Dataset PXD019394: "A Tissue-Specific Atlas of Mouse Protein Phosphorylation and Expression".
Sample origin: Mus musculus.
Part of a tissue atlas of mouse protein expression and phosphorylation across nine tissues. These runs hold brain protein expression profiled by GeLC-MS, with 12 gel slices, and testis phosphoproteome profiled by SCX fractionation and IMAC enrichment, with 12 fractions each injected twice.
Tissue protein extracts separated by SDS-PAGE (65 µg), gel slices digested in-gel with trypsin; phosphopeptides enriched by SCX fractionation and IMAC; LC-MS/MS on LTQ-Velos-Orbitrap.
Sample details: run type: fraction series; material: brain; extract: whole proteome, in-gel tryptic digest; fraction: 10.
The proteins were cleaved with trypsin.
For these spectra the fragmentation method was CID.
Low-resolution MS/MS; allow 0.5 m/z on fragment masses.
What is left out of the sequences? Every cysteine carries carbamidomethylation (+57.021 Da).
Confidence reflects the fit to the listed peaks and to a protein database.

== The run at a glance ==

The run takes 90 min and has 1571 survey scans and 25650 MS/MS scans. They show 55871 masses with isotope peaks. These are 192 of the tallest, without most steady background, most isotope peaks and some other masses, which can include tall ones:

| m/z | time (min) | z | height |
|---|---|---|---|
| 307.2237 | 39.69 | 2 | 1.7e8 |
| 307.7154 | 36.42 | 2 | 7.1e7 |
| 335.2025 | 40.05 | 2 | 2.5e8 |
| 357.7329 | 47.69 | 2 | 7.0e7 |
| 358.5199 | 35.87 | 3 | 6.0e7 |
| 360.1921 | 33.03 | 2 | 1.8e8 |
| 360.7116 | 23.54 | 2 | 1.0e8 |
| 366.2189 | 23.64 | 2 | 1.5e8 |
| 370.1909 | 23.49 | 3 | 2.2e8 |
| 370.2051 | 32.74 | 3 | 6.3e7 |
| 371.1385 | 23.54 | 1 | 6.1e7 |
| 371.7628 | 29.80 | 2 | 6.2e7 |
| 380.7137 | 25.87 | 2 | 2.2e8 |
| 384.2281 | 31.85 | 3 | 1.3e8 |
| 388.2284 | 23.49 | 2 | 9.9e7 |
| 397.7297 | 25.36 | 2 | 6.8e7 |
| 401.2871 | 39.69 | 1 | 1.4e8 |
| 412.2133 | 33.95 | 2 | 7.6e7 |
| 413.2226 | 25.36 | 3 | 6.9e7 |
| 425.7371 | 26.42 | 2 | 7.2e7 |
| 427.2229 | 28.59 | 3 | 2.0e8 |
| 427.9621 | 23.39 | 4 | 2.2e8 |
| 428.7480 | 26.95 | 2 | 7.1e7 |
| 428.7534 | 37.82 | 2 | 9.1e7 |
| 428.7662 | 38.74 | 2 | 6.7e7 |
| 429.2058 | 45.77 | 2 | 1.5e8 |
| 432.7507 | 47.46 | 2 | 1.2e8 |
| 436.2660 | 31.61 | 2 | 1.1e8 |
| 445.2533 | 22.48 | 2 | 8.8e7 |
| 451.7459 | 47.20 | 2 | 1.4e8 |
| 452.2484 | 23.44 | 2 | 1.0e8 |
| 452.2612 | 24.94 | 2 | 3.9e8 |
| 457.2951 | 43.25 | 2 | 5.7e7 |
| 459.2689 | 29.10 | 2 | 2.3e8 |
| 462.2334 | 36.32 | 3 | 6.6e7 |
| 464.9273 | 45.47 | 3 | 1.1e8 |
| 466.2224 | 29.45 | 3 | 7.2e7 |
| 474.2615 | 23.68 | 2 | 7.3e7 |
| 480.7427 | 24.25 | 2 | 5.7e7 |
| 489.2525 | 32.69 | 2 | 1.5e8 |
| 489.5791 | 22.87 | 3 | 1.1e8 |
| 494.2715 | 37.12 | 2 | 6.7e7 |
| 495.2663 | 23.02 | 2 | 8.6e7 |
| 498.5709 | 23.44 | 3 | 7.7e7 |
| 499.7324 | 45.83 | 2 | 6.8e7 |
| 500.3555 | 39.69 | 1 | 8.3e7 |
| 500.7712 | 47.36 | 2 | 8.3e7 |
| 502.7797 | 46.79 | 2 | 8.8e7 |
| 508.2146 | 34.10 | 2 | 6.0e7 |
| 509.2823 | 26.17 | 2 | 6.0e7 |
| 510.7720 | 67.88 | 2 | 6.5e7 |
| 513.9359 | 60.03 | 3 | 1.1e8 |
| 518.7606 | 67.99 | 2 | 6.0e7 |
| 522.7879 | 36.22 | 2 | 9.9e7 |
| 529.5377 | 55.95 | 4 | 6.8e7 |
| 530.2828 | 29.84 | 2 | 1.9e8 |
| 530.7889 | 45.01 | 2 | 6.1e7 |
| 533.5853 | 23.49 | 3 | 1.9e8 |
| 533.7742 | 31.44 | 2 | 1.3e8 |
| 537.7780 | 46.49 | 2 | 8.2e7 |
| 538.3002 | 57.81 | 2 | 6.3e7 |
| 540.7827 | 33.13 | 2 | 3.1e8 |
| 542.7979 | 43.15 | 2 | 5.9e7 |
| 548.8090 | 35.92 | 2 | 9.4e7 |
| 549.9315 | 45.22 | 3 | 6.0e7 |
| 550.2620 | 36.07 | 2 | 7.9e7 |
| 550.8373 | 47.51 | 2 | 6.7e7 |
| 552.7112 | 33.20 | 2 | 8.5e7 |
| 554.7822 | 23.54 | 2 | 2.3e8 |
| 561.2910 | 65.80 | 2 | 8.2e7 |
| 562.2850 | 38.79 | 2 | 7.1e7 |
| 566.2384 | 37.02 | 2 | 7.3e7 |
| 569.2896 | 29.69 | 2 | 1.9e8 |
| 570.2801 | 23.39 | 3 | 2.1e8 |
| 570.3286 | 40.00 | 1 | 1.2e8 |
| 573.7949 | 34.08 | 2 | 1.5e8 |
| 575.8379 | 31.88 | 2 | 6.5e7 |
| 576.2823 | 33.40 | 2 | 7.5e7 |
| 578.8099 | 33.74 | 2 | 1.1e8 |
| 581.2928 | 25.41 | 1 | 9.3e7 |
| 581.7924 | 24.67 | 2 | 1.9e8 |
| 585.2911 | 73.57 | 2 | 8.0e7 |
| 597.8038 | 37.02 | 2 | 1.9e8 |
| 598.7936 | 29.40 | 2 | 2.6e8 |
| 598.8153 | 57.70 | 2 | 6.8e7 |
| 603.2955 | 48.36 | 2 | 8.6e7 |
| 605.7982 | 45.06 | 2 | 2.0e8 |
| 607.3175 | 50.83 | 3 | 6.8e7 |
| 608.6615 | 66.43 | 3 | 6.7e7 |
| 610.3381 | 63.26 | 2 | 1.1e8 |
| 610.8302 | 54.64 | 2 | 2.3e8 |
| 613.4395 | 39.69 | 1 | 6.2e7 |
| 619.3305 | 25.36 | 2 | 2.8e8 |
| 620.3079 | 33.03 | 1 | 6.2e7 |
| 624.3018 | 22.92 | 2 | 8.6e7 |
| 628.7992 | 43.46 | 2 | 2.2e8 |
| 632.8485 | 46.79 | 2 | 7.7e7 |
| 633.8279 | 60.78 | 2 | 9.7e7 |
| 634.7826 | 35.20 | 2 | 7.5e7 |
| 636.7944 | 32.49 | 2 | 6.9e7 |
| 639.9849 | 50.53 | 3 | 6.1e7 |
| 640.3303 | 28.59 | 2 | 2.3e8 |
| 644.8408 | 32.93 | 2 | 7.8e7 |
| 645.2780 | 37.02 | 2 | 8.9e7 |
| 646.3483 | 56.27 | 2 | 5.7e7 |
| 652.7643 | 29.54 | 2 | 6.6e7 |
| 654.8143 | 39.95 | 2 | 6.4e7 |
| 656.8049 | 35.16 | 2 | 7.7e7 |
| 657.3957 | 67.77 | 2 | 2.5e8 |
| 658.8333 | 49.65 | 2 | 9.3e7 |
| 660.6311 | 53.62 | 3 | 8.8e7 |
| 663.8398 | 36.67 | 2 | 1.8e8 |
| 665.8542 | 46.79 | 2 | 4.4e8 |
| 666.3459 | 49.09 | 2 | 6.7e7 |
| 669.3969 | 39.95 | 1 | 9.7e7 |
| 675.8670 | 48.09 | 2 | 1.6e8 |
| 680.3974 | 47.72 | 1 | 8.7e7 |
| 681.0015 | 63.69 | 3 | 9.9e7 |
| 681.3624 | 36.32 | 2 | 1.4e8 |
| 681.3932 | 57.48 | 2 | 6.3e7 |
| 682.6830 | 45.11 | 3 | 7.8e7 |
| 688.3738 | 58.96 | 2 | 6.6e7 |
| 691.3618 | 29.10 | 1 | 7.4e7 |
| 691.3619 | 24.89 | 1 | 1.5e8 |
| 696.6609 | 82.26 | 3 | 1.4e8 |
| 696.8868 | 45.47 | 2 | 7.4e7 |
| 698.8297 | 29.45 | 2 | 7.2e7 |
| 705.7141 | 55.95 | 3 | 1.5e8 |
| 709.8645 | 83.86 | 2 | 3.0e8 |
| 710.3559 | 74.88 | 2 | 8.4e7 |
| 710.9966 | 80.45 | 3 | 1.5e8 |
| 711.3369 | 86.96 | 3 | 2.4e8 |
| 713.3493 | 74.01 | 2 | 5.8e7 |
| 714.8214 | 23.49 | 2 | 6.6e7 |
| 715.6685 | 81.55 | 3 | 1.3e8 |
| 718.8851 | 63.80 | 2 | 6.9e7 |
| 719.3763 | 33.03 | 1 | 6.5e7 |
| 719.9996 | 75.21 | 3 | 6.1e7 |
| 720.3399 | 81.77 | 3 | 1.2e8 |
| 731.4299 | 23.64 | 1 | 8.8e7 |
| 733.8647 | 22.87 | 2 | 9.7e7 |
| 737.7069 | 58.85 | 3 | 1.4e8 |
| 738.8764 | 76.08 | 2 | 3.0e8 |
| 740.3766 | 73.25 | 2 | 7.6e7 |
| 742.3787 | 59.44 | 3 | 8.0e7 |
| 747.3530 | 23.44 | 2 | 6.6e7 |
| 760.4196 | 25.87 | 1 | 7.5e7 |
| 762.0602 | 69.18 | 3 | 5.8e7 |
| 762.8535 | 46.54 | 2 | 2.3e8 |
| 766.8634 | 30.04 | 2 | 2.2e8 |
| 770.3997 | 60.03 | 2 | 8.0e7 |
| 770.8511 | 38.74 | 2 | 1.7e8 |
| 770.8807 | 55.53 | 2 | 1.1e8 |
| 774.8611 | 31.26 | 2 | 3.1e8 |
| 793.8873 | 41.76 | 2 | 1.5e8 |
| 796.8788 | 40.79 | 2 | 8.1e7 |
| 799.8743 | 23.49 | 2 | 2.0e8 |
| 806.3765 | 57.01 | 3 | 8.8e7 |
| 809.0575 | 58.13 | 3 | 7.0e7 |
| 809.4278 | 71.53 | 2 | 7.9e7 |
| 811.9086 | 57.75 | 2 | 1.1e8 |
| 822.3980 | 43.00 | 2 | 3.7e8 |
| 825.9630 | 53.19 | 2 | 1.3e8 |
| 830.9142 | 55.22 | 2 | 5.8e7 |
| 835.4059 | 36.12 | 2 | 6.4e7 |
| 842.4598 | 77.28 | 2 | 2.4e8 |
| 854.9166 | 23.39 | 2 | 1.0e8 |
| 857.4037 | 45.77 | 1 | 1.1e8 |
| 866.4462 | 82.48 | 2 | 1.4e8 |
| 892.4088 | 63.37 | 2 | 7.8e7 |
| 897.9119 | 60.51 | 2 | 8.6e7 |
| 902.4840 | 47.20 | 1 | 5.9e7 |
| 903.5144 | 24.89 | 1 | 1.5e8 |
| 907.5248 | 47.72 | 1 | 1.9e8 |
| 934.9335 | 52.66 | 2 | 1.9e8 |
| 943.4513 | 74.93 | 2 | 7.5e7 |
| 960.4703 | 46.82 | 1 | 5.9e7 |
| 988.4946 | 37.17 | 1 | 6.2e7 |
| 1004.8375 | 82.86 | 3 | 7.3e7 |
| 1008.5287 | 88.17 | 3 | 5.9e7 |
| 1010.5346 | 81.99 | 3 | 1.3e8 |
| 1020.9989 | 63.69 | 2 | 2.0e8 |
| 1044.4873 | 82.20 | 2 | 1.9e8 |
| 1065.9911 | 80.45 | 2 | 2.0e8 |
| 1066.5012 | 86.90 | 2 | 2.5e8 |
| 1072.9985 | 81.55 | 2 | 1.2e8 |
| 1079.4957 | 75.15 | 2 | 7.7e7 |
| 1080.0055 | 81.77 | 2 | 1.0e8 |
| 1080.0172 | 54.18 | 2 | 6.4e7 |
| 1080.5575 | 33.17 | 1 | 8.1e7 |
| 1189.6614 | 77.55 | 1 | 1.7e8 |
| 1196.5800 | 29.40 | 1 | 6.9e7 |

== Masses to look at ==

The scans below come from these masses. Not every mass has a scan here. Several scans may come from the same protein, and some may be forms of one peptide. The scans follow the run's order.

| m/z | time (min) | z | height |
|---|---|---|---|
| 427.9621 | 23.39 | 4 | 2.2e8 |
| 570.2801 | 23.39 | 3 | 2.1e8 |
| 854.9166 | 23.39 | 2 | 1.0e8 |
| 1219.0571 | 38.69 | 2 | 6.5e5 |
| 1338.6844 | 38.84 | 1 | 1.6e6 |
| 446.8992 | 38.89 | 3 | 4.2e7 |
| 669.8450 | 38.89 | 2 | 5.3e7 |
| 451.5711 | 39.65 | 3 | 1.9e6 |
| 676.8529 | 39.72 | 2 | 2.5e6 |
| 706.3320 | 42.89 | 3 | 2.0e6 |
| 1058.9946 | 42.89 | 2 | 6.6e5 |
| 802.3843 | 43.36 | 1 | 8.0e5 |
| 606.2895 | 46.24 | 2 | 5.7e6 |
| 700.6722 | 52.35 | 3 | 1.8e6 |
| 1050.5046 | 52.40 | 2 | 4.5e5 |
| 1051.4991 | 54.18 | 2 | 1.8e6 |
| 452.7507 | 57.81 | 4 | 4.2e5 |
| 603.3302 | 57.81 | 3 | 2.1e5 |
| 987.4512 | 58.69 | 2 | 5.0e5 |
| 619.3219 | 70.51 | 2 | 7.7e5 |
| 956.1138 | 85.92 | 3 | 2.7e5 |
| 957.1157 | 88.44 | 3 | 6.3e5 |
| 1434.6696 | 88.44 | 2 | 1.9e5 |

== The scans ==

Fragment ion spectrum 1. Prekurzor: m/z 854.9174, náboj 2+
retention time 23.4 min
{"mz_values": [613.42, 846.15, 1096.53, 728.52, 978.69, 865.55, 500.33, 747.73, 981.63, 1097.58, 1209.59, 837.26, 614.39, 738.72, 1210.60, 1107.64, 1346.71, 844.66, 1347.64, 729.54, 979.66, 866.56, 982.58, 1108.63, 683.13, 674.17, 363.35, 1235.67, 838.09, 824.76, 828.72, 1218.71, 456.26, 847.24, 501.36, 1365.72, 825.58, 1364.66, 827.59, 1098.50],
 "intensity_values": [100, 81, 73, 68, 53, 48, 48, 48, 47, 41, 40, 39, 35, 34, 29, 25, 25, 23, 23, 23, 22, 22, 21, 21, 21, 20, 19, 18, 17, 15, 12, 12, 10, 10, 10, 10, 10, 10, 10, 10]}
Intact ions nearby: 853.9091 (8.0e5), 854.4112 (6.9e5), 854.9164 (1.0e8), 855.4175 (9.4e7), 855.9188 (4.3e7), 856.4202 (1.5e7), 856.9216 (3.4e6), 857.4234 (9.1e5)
ID: SKEEQELHDIHSTR
Est. probability: 99%
Other candidates: -
Ions assigned: 363.35 = y3 | 500.33 = y4 | 613.42 = y5 | 728.52 = y6 | 865.55 = y7 | 978.69 = y8 | 1107.64 = y9 | 1235.67 = y10 | 1364.66 = y11 | 683.13 = y11++ | 747.73 = y12++ | 981.63 = b8 | 1096.53 = b9 | 1209.59 = b10 | 1346.71 = b11 | 1218.71 = y10-NH3 | 456.26 = b4-H2O | 674.17 = b11++ or y11-H2O++ | 846.15 = parent-H2O++ | 501.36 = y4 iso1 | 614.39 = y5 iso1 | 729.54 = y6 iso1 | 866.56 = y7 iso1 | 979.66 = y8 iso1 | 982.58 = b8 iso1 | 1097.58 = b9 iso1 | 1108.63 = y9 iso1 | 1210.60 = b10 iso1 | 1347.64 = b11 iso1 | 1365.72 = y11 iso1

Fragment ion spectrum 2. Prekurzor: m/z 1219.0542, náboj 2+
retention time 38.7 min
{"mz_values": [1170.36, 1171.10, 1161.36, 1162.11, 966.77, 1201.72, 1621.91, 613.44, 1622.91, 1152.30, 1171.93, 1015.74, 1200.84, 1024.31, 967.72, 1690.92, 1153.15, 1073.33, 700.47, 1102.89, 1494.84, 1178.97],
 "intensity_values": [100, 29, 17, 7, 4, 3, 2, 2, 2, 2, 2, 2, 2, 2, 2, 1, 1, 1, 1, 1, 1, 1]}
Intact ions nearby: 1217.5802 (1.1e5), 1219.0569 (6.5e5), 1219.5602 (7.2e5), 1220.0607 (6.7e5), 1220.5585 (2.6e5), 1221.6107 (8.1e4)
ID: YEDIKS[Phospho]KEEQELHDIHSTR
Est. probability: 75%
Other candidates: something else, 25%
Ions assigned: 613.44 = y5 | 1621.91 = y13 | 1690.92 = y14-H3PO4 | 966.77 = y16-H3PO4++ | 1170.36 = parent-H3PO4++ | 1622.91 = y13 iso1

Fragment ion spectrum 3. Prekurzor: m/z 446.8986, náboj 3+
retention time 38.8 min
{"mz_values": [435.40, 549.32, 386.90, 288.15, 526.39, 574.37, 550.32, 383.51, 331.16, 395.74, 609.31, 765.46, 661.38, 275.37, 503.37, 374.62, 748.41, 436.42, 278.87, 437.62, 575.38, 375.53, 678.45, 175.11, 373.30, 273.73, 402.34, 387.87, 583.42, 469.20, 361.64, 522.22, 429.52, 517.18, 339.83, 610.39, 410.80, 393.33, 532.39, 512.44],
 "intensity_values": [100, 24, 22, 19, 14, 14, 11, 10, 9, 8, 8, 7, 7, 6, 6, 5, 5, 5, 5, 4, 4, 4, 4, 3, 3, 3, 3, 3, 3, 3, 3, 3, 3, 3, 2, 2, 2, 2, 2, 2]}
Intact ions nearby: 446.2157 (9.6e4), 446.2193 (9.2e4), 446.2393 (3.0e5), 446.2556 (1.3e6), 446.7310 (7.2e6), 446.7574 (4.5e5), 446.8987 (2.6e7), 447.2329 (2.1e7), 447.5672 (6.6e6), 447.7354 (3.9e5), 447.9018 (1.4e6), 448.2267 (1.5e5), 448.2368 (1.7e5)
ID: KICTASENFLR
Est. probability: 99%
Other candidates: -
Ions assigned: 175.11 = y1 | 435.40 = y3 | 678.45 = y5 | 339.83 = y5++ | 765.46 = y6 | 383.51 = y6++ | 402.34 = b3 | 503.37 = b4 | 574.37 = b5 | 661.38 = b6 | 395.74 = b7++ | 526.39 = b9++ | 532.39 = y4-NH3 | 386.90 = b7-H2O++ | 288.15 = y2 or b5++ | 549.32 = y4 or y9++ | 436.42 = y3 iso1 | 575.38 = b5 iso1

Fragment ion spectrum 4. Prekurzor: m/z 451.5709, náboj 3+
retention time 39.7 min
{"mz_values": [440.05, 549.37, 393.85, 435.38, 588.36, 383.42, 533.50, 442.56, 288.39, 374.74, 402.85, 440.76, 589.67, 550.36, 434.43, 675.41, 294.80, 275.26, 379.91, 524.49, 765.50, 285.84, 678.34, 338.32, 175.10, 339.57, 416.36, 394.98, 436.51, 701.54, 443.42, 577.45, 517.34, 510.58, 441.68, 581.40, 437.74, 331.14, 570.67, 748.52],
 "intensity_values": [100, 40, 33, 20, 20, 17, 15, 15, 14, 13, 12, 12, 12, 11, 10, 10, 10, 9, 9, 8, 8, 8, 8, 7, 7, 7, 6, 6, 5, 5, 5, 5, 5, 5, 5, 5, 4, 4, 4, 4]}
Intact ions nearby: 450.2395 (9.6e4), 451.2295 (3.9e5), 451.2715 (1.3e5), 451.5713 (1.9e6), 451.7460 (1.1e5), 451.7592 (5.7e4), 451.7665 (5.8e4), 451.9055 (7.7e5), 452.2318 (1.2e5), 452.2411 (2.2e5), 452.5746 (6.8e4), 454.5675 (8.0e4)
Compared with scan 3, the neutral mass is about 14.02 Da heavier. Shared peaks include that scan's y1, y3, y5, y6 and y6++. Shifted by that mass, divided by the ion's charge: that scan's b3 to 416.36, b4 to 517.34, b5 to 588.36, b6 to 675.41, b7++ to 402.85.
ID: K[Methyl]ICTASENFLR
Est. probability: 85%
Other candidates: something else, 15%
Ions assigned: 175.10 = y1 | 288.39 = y2 | 435.38 = y3 | 549.37 = y4 | 275.26 = y4++ | 678.34 = y5 | 765.50 = y6 | 383.42 = y6++ | 416.36 = b3 | 517.34 = b4 | 588.36 = b5 | 294.80 = b5++ | 675.41 = b6 | 338.32 = b6++ | 402.85 = b7++ | 533.50 = b9++ | 589.67 = b10++ | 393.85 = b7-H2O++ | 524.49 = b9-H2O++ | 436.51 = y3 iso1 | 550.36 = y4 iso1

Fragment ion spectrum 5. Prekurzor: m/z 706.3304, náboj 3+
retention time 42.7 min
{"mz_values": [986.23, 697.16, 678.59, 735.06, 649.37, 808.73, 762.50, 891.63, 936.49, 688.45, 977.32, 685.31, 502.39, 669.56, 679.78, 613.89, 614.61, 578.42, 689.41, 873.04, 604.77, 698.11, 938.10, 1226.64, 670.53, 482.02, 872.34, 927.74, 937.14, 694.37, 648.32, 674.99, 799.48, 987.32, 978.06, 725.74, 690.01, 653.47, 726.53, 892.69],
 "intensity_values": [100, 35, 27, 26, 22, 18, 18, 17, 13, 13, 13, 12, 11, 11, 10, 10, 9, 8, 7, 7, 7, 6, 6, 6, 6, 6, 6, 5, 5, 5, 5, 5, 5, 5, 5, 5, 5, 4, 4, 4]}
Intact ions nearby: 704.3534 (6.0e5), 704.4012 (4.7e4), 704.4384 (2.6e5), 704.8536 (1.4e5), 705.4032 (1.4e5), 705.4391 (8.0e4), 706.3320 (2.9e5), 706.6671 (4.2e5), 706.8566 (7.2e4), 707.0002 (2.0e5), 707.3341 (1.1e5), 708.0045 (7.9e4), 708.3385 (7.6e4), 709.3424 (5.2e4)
ID: KNPGVGN[Deamidated]GDDEAAELM[Oxidation]QQVK
Est. probability: 65%
Other candidates: KN[Deamidated]PGVGNGDDEAAELM[Oxidation]QQVK, 10%; something else, 25%
Same sequence; the site is what is uncertain.
Ions assigned under the best match: 502.39 = y4 | 649.37 = y5 | 762.50 = y6 | 891.63 = y7 | 482.02 = y8++ | 697.16 = y12++ | 938.10 = y18++ | 578.42 = b12++ | 1226.64 = b13 | 613.89 = b13++ | 678.59 = b14++ | 735.06 = b15++ | 808.73 = b16++ | 936.49 = b18++ | 986.23 = b19++ | 669.56 = b14-H2O++ | 799.48 = b16-H2O++ | 977.32 = b19-H2O++ or b19-NH3++ | 892.69 = y7 iso1

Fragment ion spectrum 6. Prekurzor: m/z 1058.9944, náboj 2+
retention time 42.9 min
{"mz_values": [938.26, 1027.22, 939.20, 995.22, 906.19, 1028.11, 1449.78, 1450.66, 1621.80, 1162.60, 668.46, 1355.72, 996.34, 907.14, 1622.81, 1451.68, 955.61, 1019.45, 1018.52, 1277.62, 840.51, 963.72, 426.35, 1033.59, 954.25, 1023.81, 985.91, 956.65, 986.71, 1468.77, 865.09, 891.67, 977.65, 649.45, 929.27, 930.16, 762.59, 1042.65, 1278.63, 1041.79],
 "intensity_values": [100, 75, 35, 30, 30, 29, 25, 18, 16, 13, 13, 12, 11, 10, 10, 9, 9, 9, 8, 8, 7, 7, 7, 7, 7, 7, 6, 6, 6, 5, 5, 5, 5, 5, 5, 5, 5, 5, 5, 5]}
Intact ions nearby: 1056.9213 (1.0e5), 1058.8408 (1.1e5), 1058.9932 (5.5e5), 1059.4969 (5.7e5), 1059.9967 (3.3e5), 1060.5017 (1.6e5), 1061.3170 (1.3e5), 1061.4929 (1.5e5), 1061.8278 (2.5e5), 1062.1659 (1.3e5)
ID: KNPGVGN[Deamidated]GDDEAAELM[Oxidation]QQVK
Est. probability: 95%
Other candidates: -
Ions assigned: 649.45 = y5 | 762.59 = y6 | 891.67 = y7 | 1033.59 = y9 | 1162.60 = y10 | 1277.62 = y11 | 1449.78 = y13 | 1621.80 = y15 | 938.26 = y18++ | 995.22 = y19++ | 668.46 = b7 | 840.51 = b9 | 955.61 = b10 | 1355.72 = b14 | 1468.77 = b15 | 929.27 = y18-H2O++ | 956.65 = b10 iso1 | 1278.63 = y11 iso1 | 1450.66 = y13 iso1 | 1622.81 = y15 iso1

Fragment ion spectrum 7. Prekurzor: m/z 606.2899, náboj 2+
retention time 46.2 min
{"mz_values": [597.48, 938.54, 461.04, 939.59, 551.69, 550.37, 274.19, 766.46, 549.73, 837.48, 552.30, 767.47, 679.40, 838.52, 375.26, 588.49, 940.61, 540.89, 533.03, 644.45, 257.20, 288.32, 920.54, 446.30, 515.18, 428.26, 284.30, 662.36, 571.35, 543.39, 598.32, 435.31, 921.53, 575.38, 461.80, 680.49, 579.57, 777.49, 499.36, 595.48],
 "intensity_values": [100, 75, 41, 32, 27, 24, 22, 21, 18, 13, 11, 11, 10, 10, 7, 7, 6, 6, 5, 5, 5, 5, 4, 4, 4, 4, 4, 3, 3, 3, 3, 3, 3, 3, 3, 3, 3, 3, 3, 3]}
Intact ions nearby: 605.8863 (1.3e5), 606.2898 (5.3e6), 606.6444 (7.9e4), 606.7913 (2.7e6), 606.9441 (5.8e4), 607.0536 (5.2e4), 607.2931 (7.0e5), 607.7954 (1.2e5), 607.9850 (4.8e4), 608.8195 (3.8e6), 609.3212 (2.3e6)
ID: ICTASEN[Deamidated]FLR
Est. probability: 99%
Other candidates: -
Ions assigned: 288.32 = y2 | 435.31 = y3 | 550.37 = y4 | 679.40 = y5 | 766.46 = y6 | 837.48 = y7 | 938.54 = y8 | 549.73 = y9++ | 274.19 = b2 | 375.26 = b3 | 446.30 = b4 | 777.49 = b7 | 920.54 = y8-H2O | 461.04 = y8-H2O++ | 257.20 = b2-NH3 | 428.26 = b4-H2O | 644.45 = b6-H2O | 597.48 = parent-H2O++ | 680.49 = y5 iso1 | 767.47 = y6 iso1 | 939.59 = y8 iso1

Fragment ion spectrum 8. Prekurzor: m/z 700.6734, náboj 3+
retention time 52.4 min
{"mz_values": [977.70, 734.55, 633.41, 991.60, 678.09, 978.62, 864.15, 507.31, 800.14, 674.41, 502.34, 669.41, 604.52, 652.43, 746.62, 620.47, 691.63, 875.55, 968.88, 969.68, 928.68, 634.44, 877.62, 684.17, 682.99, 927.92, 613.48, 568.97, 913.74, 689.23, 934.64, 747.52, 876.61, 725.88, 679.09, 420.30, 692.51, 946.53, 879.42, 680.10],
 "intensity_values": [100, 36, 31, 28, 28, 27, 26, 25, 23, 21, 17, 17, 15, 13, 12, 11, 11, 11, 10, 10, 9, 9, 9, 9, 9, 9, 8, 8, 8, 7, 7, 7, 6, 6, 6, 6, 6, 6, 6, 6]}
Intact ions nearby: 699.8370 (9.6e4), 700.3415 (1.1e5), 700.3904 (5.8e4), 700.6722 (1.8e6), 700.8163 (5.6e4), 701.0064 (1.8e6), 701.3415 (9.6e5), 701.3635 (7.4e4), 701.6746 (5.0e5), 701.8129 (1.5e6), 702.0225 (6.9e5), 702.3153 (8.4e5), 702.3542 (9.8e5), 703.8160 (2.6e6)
ID: KNPGVGNGDDEAAELMQQVK
Est. probability: 99%
Other candidates: -
Ions assigned: 502.34 = y4 | 633.41 = y5 | 746.62 = y6 | 875.55 = y7 | 946.53 = y8 | 689.23 = y12++ | 420.30 = b9++ | 613.48 = b13++ | 678.09 = b14++ | 734.55 = b15++ | 800.14 = b16++ | 864.15 = b17++ | 927.92 = b18++ | 977.70 = b19++ | 568.97 = b12-H2O++ | 604.52 = b13-H2O++ | 634.44 = y5 iso1 | 747.52 = y6 iso1 | 876.61 = y7 iso1

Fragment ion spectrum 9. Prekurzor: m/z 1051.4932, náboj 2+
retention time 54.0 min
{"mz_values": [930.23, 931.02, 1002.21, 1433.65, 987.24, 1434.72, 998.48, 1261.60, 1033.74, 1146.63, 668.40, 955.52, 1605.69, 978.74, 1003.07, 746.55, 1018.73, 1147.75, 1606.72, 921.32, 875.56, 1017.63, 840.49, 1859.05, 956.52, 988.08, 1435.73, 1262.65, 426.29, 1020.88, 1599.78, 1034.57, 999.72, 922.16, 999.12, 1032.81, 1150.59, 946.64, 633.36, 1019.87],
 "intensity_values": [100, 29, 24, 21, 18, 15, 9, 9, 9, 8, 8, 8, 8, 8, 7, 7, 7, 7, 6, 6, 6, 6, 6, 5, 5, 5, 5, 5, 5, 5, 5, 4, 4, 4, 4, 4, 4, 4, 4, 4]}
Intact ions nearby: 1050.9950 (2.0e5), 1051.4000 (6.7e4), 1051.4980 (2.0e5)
ID: KNPGVGN[Deamidated]GDDEAAELMQQVK as its M+1 isotope
Est. probability: 90%
Other candidates: -
Ions assigned: 633.36 = y5 | 746.55 = y6 | 875.56 = y7 | 946.64 = y8 | 1017.63 = y9 | 1146.63 = y10 | 1261.60 = y11 | 1433.65 = y13 | 1605.69 = y15 | 1859.05 = y18 | 930.23 = y18++ | 987.24 = y19++ | 668.40 = b7 | 840.49 = b9 | 955.52 = b10 | 1599.78 = b16 | 956.52 = b10 iso1 | 1147.75 = y10 iso1 | 1262.65 = y11 iso1 | 1434.72 = y13 iso1 | 1606.72 = y15 iso1

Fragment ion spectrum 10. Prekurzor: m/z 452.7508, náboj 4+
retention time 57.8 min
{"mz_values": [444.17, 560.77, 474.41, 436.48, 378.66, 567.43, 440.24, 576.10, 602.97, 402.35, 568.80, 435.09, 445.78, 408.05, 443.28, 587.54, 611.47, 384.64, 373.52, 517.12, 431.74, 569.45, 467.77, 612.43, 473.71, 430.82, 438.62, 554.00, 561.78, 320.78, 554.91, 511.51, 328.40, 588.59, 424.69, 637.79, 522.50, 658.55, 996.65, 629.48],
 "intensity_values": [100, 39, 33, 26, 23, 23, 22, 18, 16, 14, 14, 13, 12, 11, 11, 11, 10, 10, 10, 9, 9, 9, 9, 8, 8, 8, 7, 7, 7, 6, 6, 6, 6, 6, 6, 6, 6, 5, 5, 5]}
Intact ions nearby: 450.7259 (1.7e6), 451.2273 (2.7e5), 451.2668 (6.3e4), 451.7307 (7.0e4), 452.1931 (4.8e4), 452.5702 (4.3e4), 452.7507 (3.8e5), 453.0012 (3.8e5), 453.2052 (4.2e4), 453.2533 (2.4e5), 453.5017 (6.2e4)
ID: KDQYHDILHALTVVR
Est. probability: 99%
Other candidates: -
Ions assigned: 373.52 = y3 | 474.41 = y4 | 587.54 = y5 | 658.55 = y6 | 511.51 = y9++ | 568.80 = y10++ | 637.79 = y11++ | 522.50 = y13+++ | 560.77 = y14+++ | 576.10 = b9++ | 384.64 = b9+++ | 611.47 = b10++ | 408.05 = b10+++ | 996.65 = b8-NH3 | 445.78 = b11+++ or y8-H2O++

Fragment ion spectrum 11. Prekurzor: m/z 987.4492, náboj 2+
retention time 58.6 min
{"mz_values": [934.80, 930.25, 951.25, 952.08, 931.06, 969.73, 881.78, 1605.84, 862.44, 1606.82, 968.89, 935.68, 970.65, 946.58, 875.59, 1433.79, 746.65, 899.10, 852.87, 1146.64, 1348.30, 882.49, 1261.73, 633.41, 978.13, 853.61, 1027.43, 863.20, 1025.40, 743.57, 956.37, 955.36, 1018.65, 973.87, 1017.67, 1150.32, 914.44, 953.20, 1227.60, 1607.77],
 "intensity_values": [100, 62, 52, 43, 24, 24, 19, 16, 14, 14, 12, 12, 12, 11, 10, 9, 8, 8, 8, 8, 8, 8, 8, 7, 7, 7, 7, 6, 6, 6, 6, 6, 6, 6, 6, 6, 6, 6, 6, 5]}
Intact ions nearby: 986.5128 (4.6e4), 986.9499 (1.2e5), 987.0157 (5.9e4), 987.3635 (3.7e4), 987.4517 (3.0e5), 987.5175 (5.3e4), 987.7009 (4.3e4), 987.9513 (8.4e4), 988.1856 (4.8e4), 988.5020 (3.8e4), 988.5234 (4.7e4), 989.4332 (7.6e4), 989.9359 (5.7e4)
ID: NPGVGN[Deamidated]GDDEAAELMQQVK as its M+1 isotope
Est. probability: 90%
Other candidates: -
Ions assigned: 633.41 = y5 | 746.65 = y6 | 875.59 = y7 | 946.58 = y8 | 1017.67 = y9 | 1146.64 = y10 | 1261.73 = y11 | 1433.79 = y13 | 1605.84 = y15 | 852.87 = y16++ | 881.78 = y17++ | 930.25 = y18++ | 956.37 = b10 | 1027.43 = b11 | 1227.60 = b13 | 978.13 = parent-H2O++ | 1606.82 = y15 iso1

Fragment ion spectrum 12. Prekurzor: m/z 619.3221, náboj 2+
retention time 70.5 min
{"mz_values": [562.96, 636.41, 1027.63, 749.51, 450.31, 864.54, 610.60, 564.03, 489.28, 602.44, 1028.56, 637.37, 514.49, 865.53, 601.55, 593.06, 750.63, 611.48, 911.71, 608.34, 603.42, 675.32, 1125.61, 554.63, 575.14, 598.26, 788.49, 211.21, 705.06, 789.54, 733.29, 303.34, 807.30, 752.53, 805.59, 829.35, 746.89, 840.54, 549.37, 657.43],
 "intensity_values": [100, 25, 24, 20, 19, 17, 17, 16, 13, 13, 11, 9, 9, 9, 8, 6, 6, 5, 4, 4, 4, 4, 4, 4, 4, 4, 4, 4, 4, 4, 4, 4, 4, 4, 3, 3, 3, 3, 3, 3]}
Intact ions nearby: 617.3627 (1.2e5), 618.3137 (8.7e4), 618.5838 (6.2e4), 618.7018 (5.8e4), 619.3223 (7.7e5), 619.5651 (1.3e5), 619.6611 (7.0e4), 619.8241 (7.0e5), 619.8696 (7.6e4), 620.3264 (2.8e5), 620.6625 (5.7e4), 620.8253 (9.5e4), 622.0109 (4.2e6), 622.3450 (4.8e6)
ID: LPYDLWFQR
Est. probability: 99%
Other candidates: -
Ions assigned: 303.34 = y2 | 450.31 = y3 | 636.41 = y4 | 749.51 = y5 | 864.54 = y6 | 1027.63 = y7 | 514.49 = y7++ | 562.96 = y8++ | 211.21 = b2 | 489.28 = b4 | 602.44 = b5 | 788.49 = b6 | 610.60 = parent-H2O++ | 603.42 = b5 iso1 | 637.37 = y4 iso1 | 750.63 = y5 iso1 | 865.53 = y6 iso1 | 1028.56 = y7 iso1

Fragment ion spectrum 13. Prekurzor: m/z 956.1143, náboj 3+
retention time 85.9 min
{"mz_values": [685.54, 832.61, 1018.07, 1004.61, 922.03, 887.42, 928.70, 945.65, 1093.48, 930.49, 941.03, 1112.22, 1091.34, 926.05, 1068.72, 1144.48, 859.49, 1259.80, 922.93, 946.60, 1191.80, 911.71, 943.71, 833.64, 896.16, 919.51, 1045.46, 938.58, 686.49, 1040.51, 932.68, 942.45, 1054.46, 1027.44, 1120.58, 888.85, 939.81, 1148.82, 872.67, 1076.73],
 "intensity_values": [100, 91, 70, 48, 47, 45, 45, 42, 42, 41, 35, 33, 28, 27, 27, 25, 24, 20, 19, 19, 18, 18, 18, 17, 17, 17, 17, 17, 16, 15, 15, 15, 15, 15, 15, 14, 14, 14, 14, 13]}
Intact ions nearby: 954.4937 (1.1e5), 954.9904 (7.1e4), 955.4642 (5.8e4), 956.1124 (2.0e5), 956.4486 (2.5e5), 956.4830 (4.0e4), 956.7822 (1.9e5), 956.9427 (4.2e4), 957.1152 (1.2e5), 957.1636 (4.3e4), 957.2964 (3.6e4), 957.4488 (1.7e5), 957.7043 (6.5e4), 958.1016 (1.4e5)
ID: IEQLCSGAAYCQFM[Oxidation]DMLFPGSIALK
Est. probability: 85%
Other candidates: something else, 15%
Ions assigned: 685.54 = y7 | 832.61 = y8 | 945.65 = y9 | 1076.73 = y10 | 1191.80 = y11 | 887.42 = y15++ | 1004.61 = y17++ | 1068.72 = y19++ | 1112.22 = y20++ | 859.49 = b8 | 930.49 = b9 | 1093.48 = b10 | 896.16 = b15++ | 1018.07 = b17++ | 1259.80 = b22-H2O++ | 686.49 = y7 iso1 | 833.64 = y8 iso1 | 946.60 = y9 iso1

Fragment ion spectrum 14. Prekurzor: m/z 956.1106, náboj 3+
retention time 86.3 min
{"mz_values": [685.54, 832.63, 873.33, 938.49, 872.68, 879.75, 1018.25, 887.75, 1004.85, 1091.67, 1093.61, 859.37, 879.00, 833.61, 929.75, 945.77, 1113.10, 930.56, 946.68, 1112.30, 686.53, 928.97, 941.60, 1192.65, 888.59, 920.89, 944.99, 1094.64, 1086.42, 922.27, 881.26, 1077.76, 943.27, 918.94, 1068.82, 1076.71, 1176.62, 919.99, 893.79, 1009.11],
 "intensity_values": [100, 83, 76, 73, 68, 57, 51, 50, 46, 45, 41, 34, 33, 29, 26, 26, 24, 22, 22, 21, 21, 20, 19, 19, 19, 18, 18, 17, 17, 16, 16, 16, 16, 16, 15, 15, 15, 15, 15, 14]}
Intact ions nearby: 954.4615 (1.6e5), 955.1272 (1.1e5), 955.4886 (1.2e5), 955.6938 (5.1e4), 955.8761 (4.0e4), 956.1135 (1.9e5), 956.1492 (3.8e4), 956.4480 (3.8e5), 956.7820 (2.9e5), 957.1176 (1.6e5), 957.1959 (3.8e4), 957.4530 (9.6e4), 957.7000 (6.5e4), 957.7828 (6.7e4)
Same precursor as scan 13 and at about the same time. The peaks in common include that scan's y7, y8, y9, y10, y15++, y17++, y19++ and y20++.
ID: IEQLCSGAAYCQFM[Oxidation]DMLFPGSIALK
Est. probability: 75%
Other candidates: IEQLCSGAAYCQFMDM[Oxidation]LFPGSIALK, 15%
Same sequence; the site is what is uncertain.
Ions assigned under the best match: 685.54 = y7 | 832.63 = y8 | 945.77 = y9 | 1076.71 = y10 | 887.75 = y15++ | 1004.85 = y17++ | 1068.82 = y19++ | 1112.30 = y20++ | 859.37 = b8 | 1093.61 = b10 | 1018.25 = b17++ | 1091.67 = b18++ | 1009.11 = b17-H2O++ | 686.53 = y7 iso1 | 833.61 = y8 iso1 | 1094.64 = b10 iso1

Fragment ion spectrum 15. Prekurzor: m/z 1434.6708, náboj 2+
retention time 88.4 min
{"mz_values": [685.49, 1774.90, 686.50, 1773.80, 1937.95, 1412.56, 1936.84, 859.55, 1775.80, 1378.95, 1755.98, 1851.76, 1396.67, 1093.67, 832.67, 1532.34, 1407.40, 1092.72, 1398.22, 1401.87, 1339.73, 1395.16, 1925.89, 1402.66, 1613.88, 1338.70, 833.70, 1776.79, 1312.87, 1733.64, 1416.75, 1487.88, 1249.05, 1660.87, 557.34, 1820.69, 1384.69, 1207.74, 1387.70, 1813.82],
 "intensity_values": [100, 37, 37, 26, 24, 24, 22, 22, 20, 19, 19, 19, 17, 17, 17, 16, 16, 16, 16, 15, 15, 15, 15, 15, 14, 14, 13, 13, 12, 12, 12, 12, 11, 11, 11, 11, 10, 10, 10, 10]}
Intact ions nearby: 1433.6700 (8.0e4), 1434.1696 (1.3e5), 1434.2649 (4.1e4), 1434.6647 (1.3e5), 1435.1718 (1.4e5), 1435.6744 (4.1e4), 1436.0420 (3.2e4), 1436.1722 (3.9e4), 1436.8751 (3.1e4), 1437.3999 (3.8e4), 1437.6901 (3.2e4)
ID: IEQLCSGAAYCQFMDM[Oxidation]LFPGSIALK as its M+2 isotope
Est. probability: 80%
Other candidates: IEQLCSGAAYCQ[Deamidated]FMDM[Oxidation]LFPGSIALK as its M+1 isotope, 10%; something else, 10%
A deamidated peptide is hard to tell from a heavier isotope of the unmodified one.
Ions assigned under the best match: 685.49 = y7 | 832.67 = y8 | 1092.72 = y10 | 1207.74 = y11 | 1338.70 = y12 | 1613.88 = y14 | 1773.80 = y15 | 1936.84 = y16 | 1249.05 = y22++ | 1312.87 = y23++ | 859.55 = b8 | 1093.67 = b10 | 1774.90 = b15 | 1755.98 = y15-H2O | 686.50 = y7 iso1 | 1339.73 = y12 iso1 | 1775.80 = b15 iso1 | 1937.95 = y16 iso1

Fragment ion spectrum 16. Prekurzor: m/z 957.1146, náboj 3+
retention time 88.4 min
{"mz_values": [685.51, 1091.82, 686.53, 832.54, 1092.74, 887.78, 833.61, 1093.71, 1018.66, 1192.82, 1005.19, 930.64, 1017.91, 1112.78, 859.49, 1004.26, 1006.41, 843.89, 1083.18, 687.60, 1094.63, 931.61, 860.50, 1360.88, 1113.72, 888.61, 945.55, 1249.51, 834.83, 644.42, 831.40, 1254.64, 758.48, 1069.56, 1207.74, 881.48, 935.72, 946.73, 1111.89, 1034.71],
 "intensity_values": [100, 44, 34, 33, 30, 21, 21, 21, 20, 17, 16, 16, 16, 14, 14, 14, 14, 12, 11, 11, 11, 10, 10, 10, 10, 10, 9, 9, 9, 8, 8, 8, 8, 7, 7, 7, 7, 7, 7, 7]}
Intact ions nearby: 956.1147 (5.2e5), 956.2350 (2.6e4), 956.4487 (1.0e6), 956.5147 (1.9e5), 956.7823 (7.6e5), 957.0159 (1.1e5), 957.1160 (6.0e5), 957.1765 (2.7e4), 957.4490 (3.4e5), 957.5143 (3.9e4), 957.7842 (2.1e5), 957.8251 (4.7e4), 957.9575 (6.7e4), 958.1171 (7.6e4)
ID: IEQLCSGAAYCQFMDM[Oxidation]LFPGSIALK as its M+3 isotope
Est. probability: 55%
Other candidates: IEQLCSGAAYCQ[Deamidated]FMDM[Oxidation]LFPGSIALK as its M+2 isotope, 25%; IEQLCSGAAYCQFM[Oxidation]DMLFPGSIALK as its M+3 isotope, 5%; something else, 15%
Ions assigned under the best match: 685.51 = y7 | 832.54 = y8 | 945.55 = y9 | 1092.74 = y10 | 1207.74 = y11 | 644.42 = b5 | 859.49 = b8 | 930.64 = b9 | 1017.91 = b17++ | 1091.82 = b18++ | 1360.88 = b24++ | 887.78 = y15++ or b15++ | 686.53 = y7 iso1 | 833.61 = y8 iso1 | 931.61 = b9 iso1 | 946.73 = y9 iso1 | 1093.71 = y10 iso1

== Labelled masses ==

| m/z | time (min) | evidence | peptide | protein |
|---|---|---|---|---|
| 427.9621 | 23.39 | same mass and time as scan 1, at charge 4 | SKEEQELHDIHSTR | Gpm6a |
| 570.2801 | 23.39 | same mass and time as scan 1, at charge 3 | SKEEQELHDIHSTR | Gpm6a |
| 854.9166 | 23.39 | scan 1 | SKEEQELHDIHSTR | Gpm6a |
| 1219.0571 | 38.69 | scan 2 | YEDIKS[Phospho]KEEQELHDIHSTR (uncertain) | Gpm6a, if the peptide is right |
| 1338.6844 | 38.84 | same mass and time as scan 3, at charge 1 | KICTASENFLR | Gpm6a |
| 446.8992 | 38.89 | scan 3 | KICTASENFLR | Gpm6a |
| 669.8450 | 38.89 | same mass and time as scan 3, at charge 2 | KICTASENFLR | Gpm6a |
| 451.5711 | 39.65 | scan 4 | K[Methyl]ICTASENFLR | Gpm6a |
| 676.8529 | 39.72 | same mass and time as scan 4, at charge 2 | K[Methyl]ICTASENFLR | Gpm6a |
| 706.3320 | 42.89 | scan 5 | KNPGVGN[Deamidated]GDDEAAELM[Oxidation]QQVK (uncertain) | Mapre1, if the peptide is right |
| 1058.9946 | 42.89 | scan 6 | KNPGVGN[Deamidated]GDDEAAELM[Oxidation]QQVK | Mapre1 |
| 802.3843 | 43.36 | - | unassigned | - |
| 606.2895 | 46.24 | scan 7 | ICTASEN[Deamidated]FLR | Gpm6a |
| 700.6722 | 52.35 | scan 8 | KNPGVGNGDDEAAELMQQVK | Mapre1 |
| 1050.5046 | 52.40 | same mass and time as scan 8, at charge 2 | KNPGVGNGDDEAAELMQQVK | Mapre1 |
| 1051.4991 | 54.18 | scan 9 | KNPGVGN[Deamidated]GDDEAAELMQQVK as its M+1 isotope | Mapre1 |
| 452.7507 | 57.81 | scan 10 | KDQYHDILHALTVVR | Tbc1d7 |
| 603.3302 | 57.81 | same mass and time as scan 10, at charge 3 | KDQYHDILHALTVVR | Tbc1d7 |
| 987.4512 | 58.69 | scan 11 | NPGVGN[Deamidated]GDDEAAELMQQVK as its M+1 isotope | Mapre1 |
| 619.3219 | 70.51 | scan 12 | LPYDLWFQR | Tbc1d7 |
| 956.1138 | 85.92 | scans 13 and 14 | IEQLCSGAAYCQFM[Oxidation]DMLFPGSIALK | Mapre1 |
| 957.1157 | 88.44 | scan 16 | IEQLCSGAAYCQFMDM[Oxidation]LFPGSIALK as its M+3 isotope (modification uncertain) | Mapre1 |
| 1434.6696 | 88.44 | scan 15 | IEQLCSGAAYCQFMDM[Oxidation]LFPGSIALK as its M+2 isotope (uncertain) | Mapre1 |

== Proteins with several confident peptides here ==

- Scans 1, 3, 4 and 7: 3 peptides of Neuronal membrane glycoprotein M6-a (Gpm6a, P35802). These scans cover residues 190-200 and 256-269 of its 278 residues. Scan 2 may belong here too.
- Scans 6, 8, 9, 11, 13, 14, 15 and 16: 3 peptides of Microtubule-associated protein RP/EB family member 1 (Mapre1, Q61166). These scans cover residues 35-59 and 182-201 of its 268 residues. Scan 5 may belong here too.
- Scans 10 and 12: 2 peptides of TBC1 domain family member 7 (Tbc1d7, Q9D0K0). These scans cover residues 82-96 and 201-209 of its 293 residues.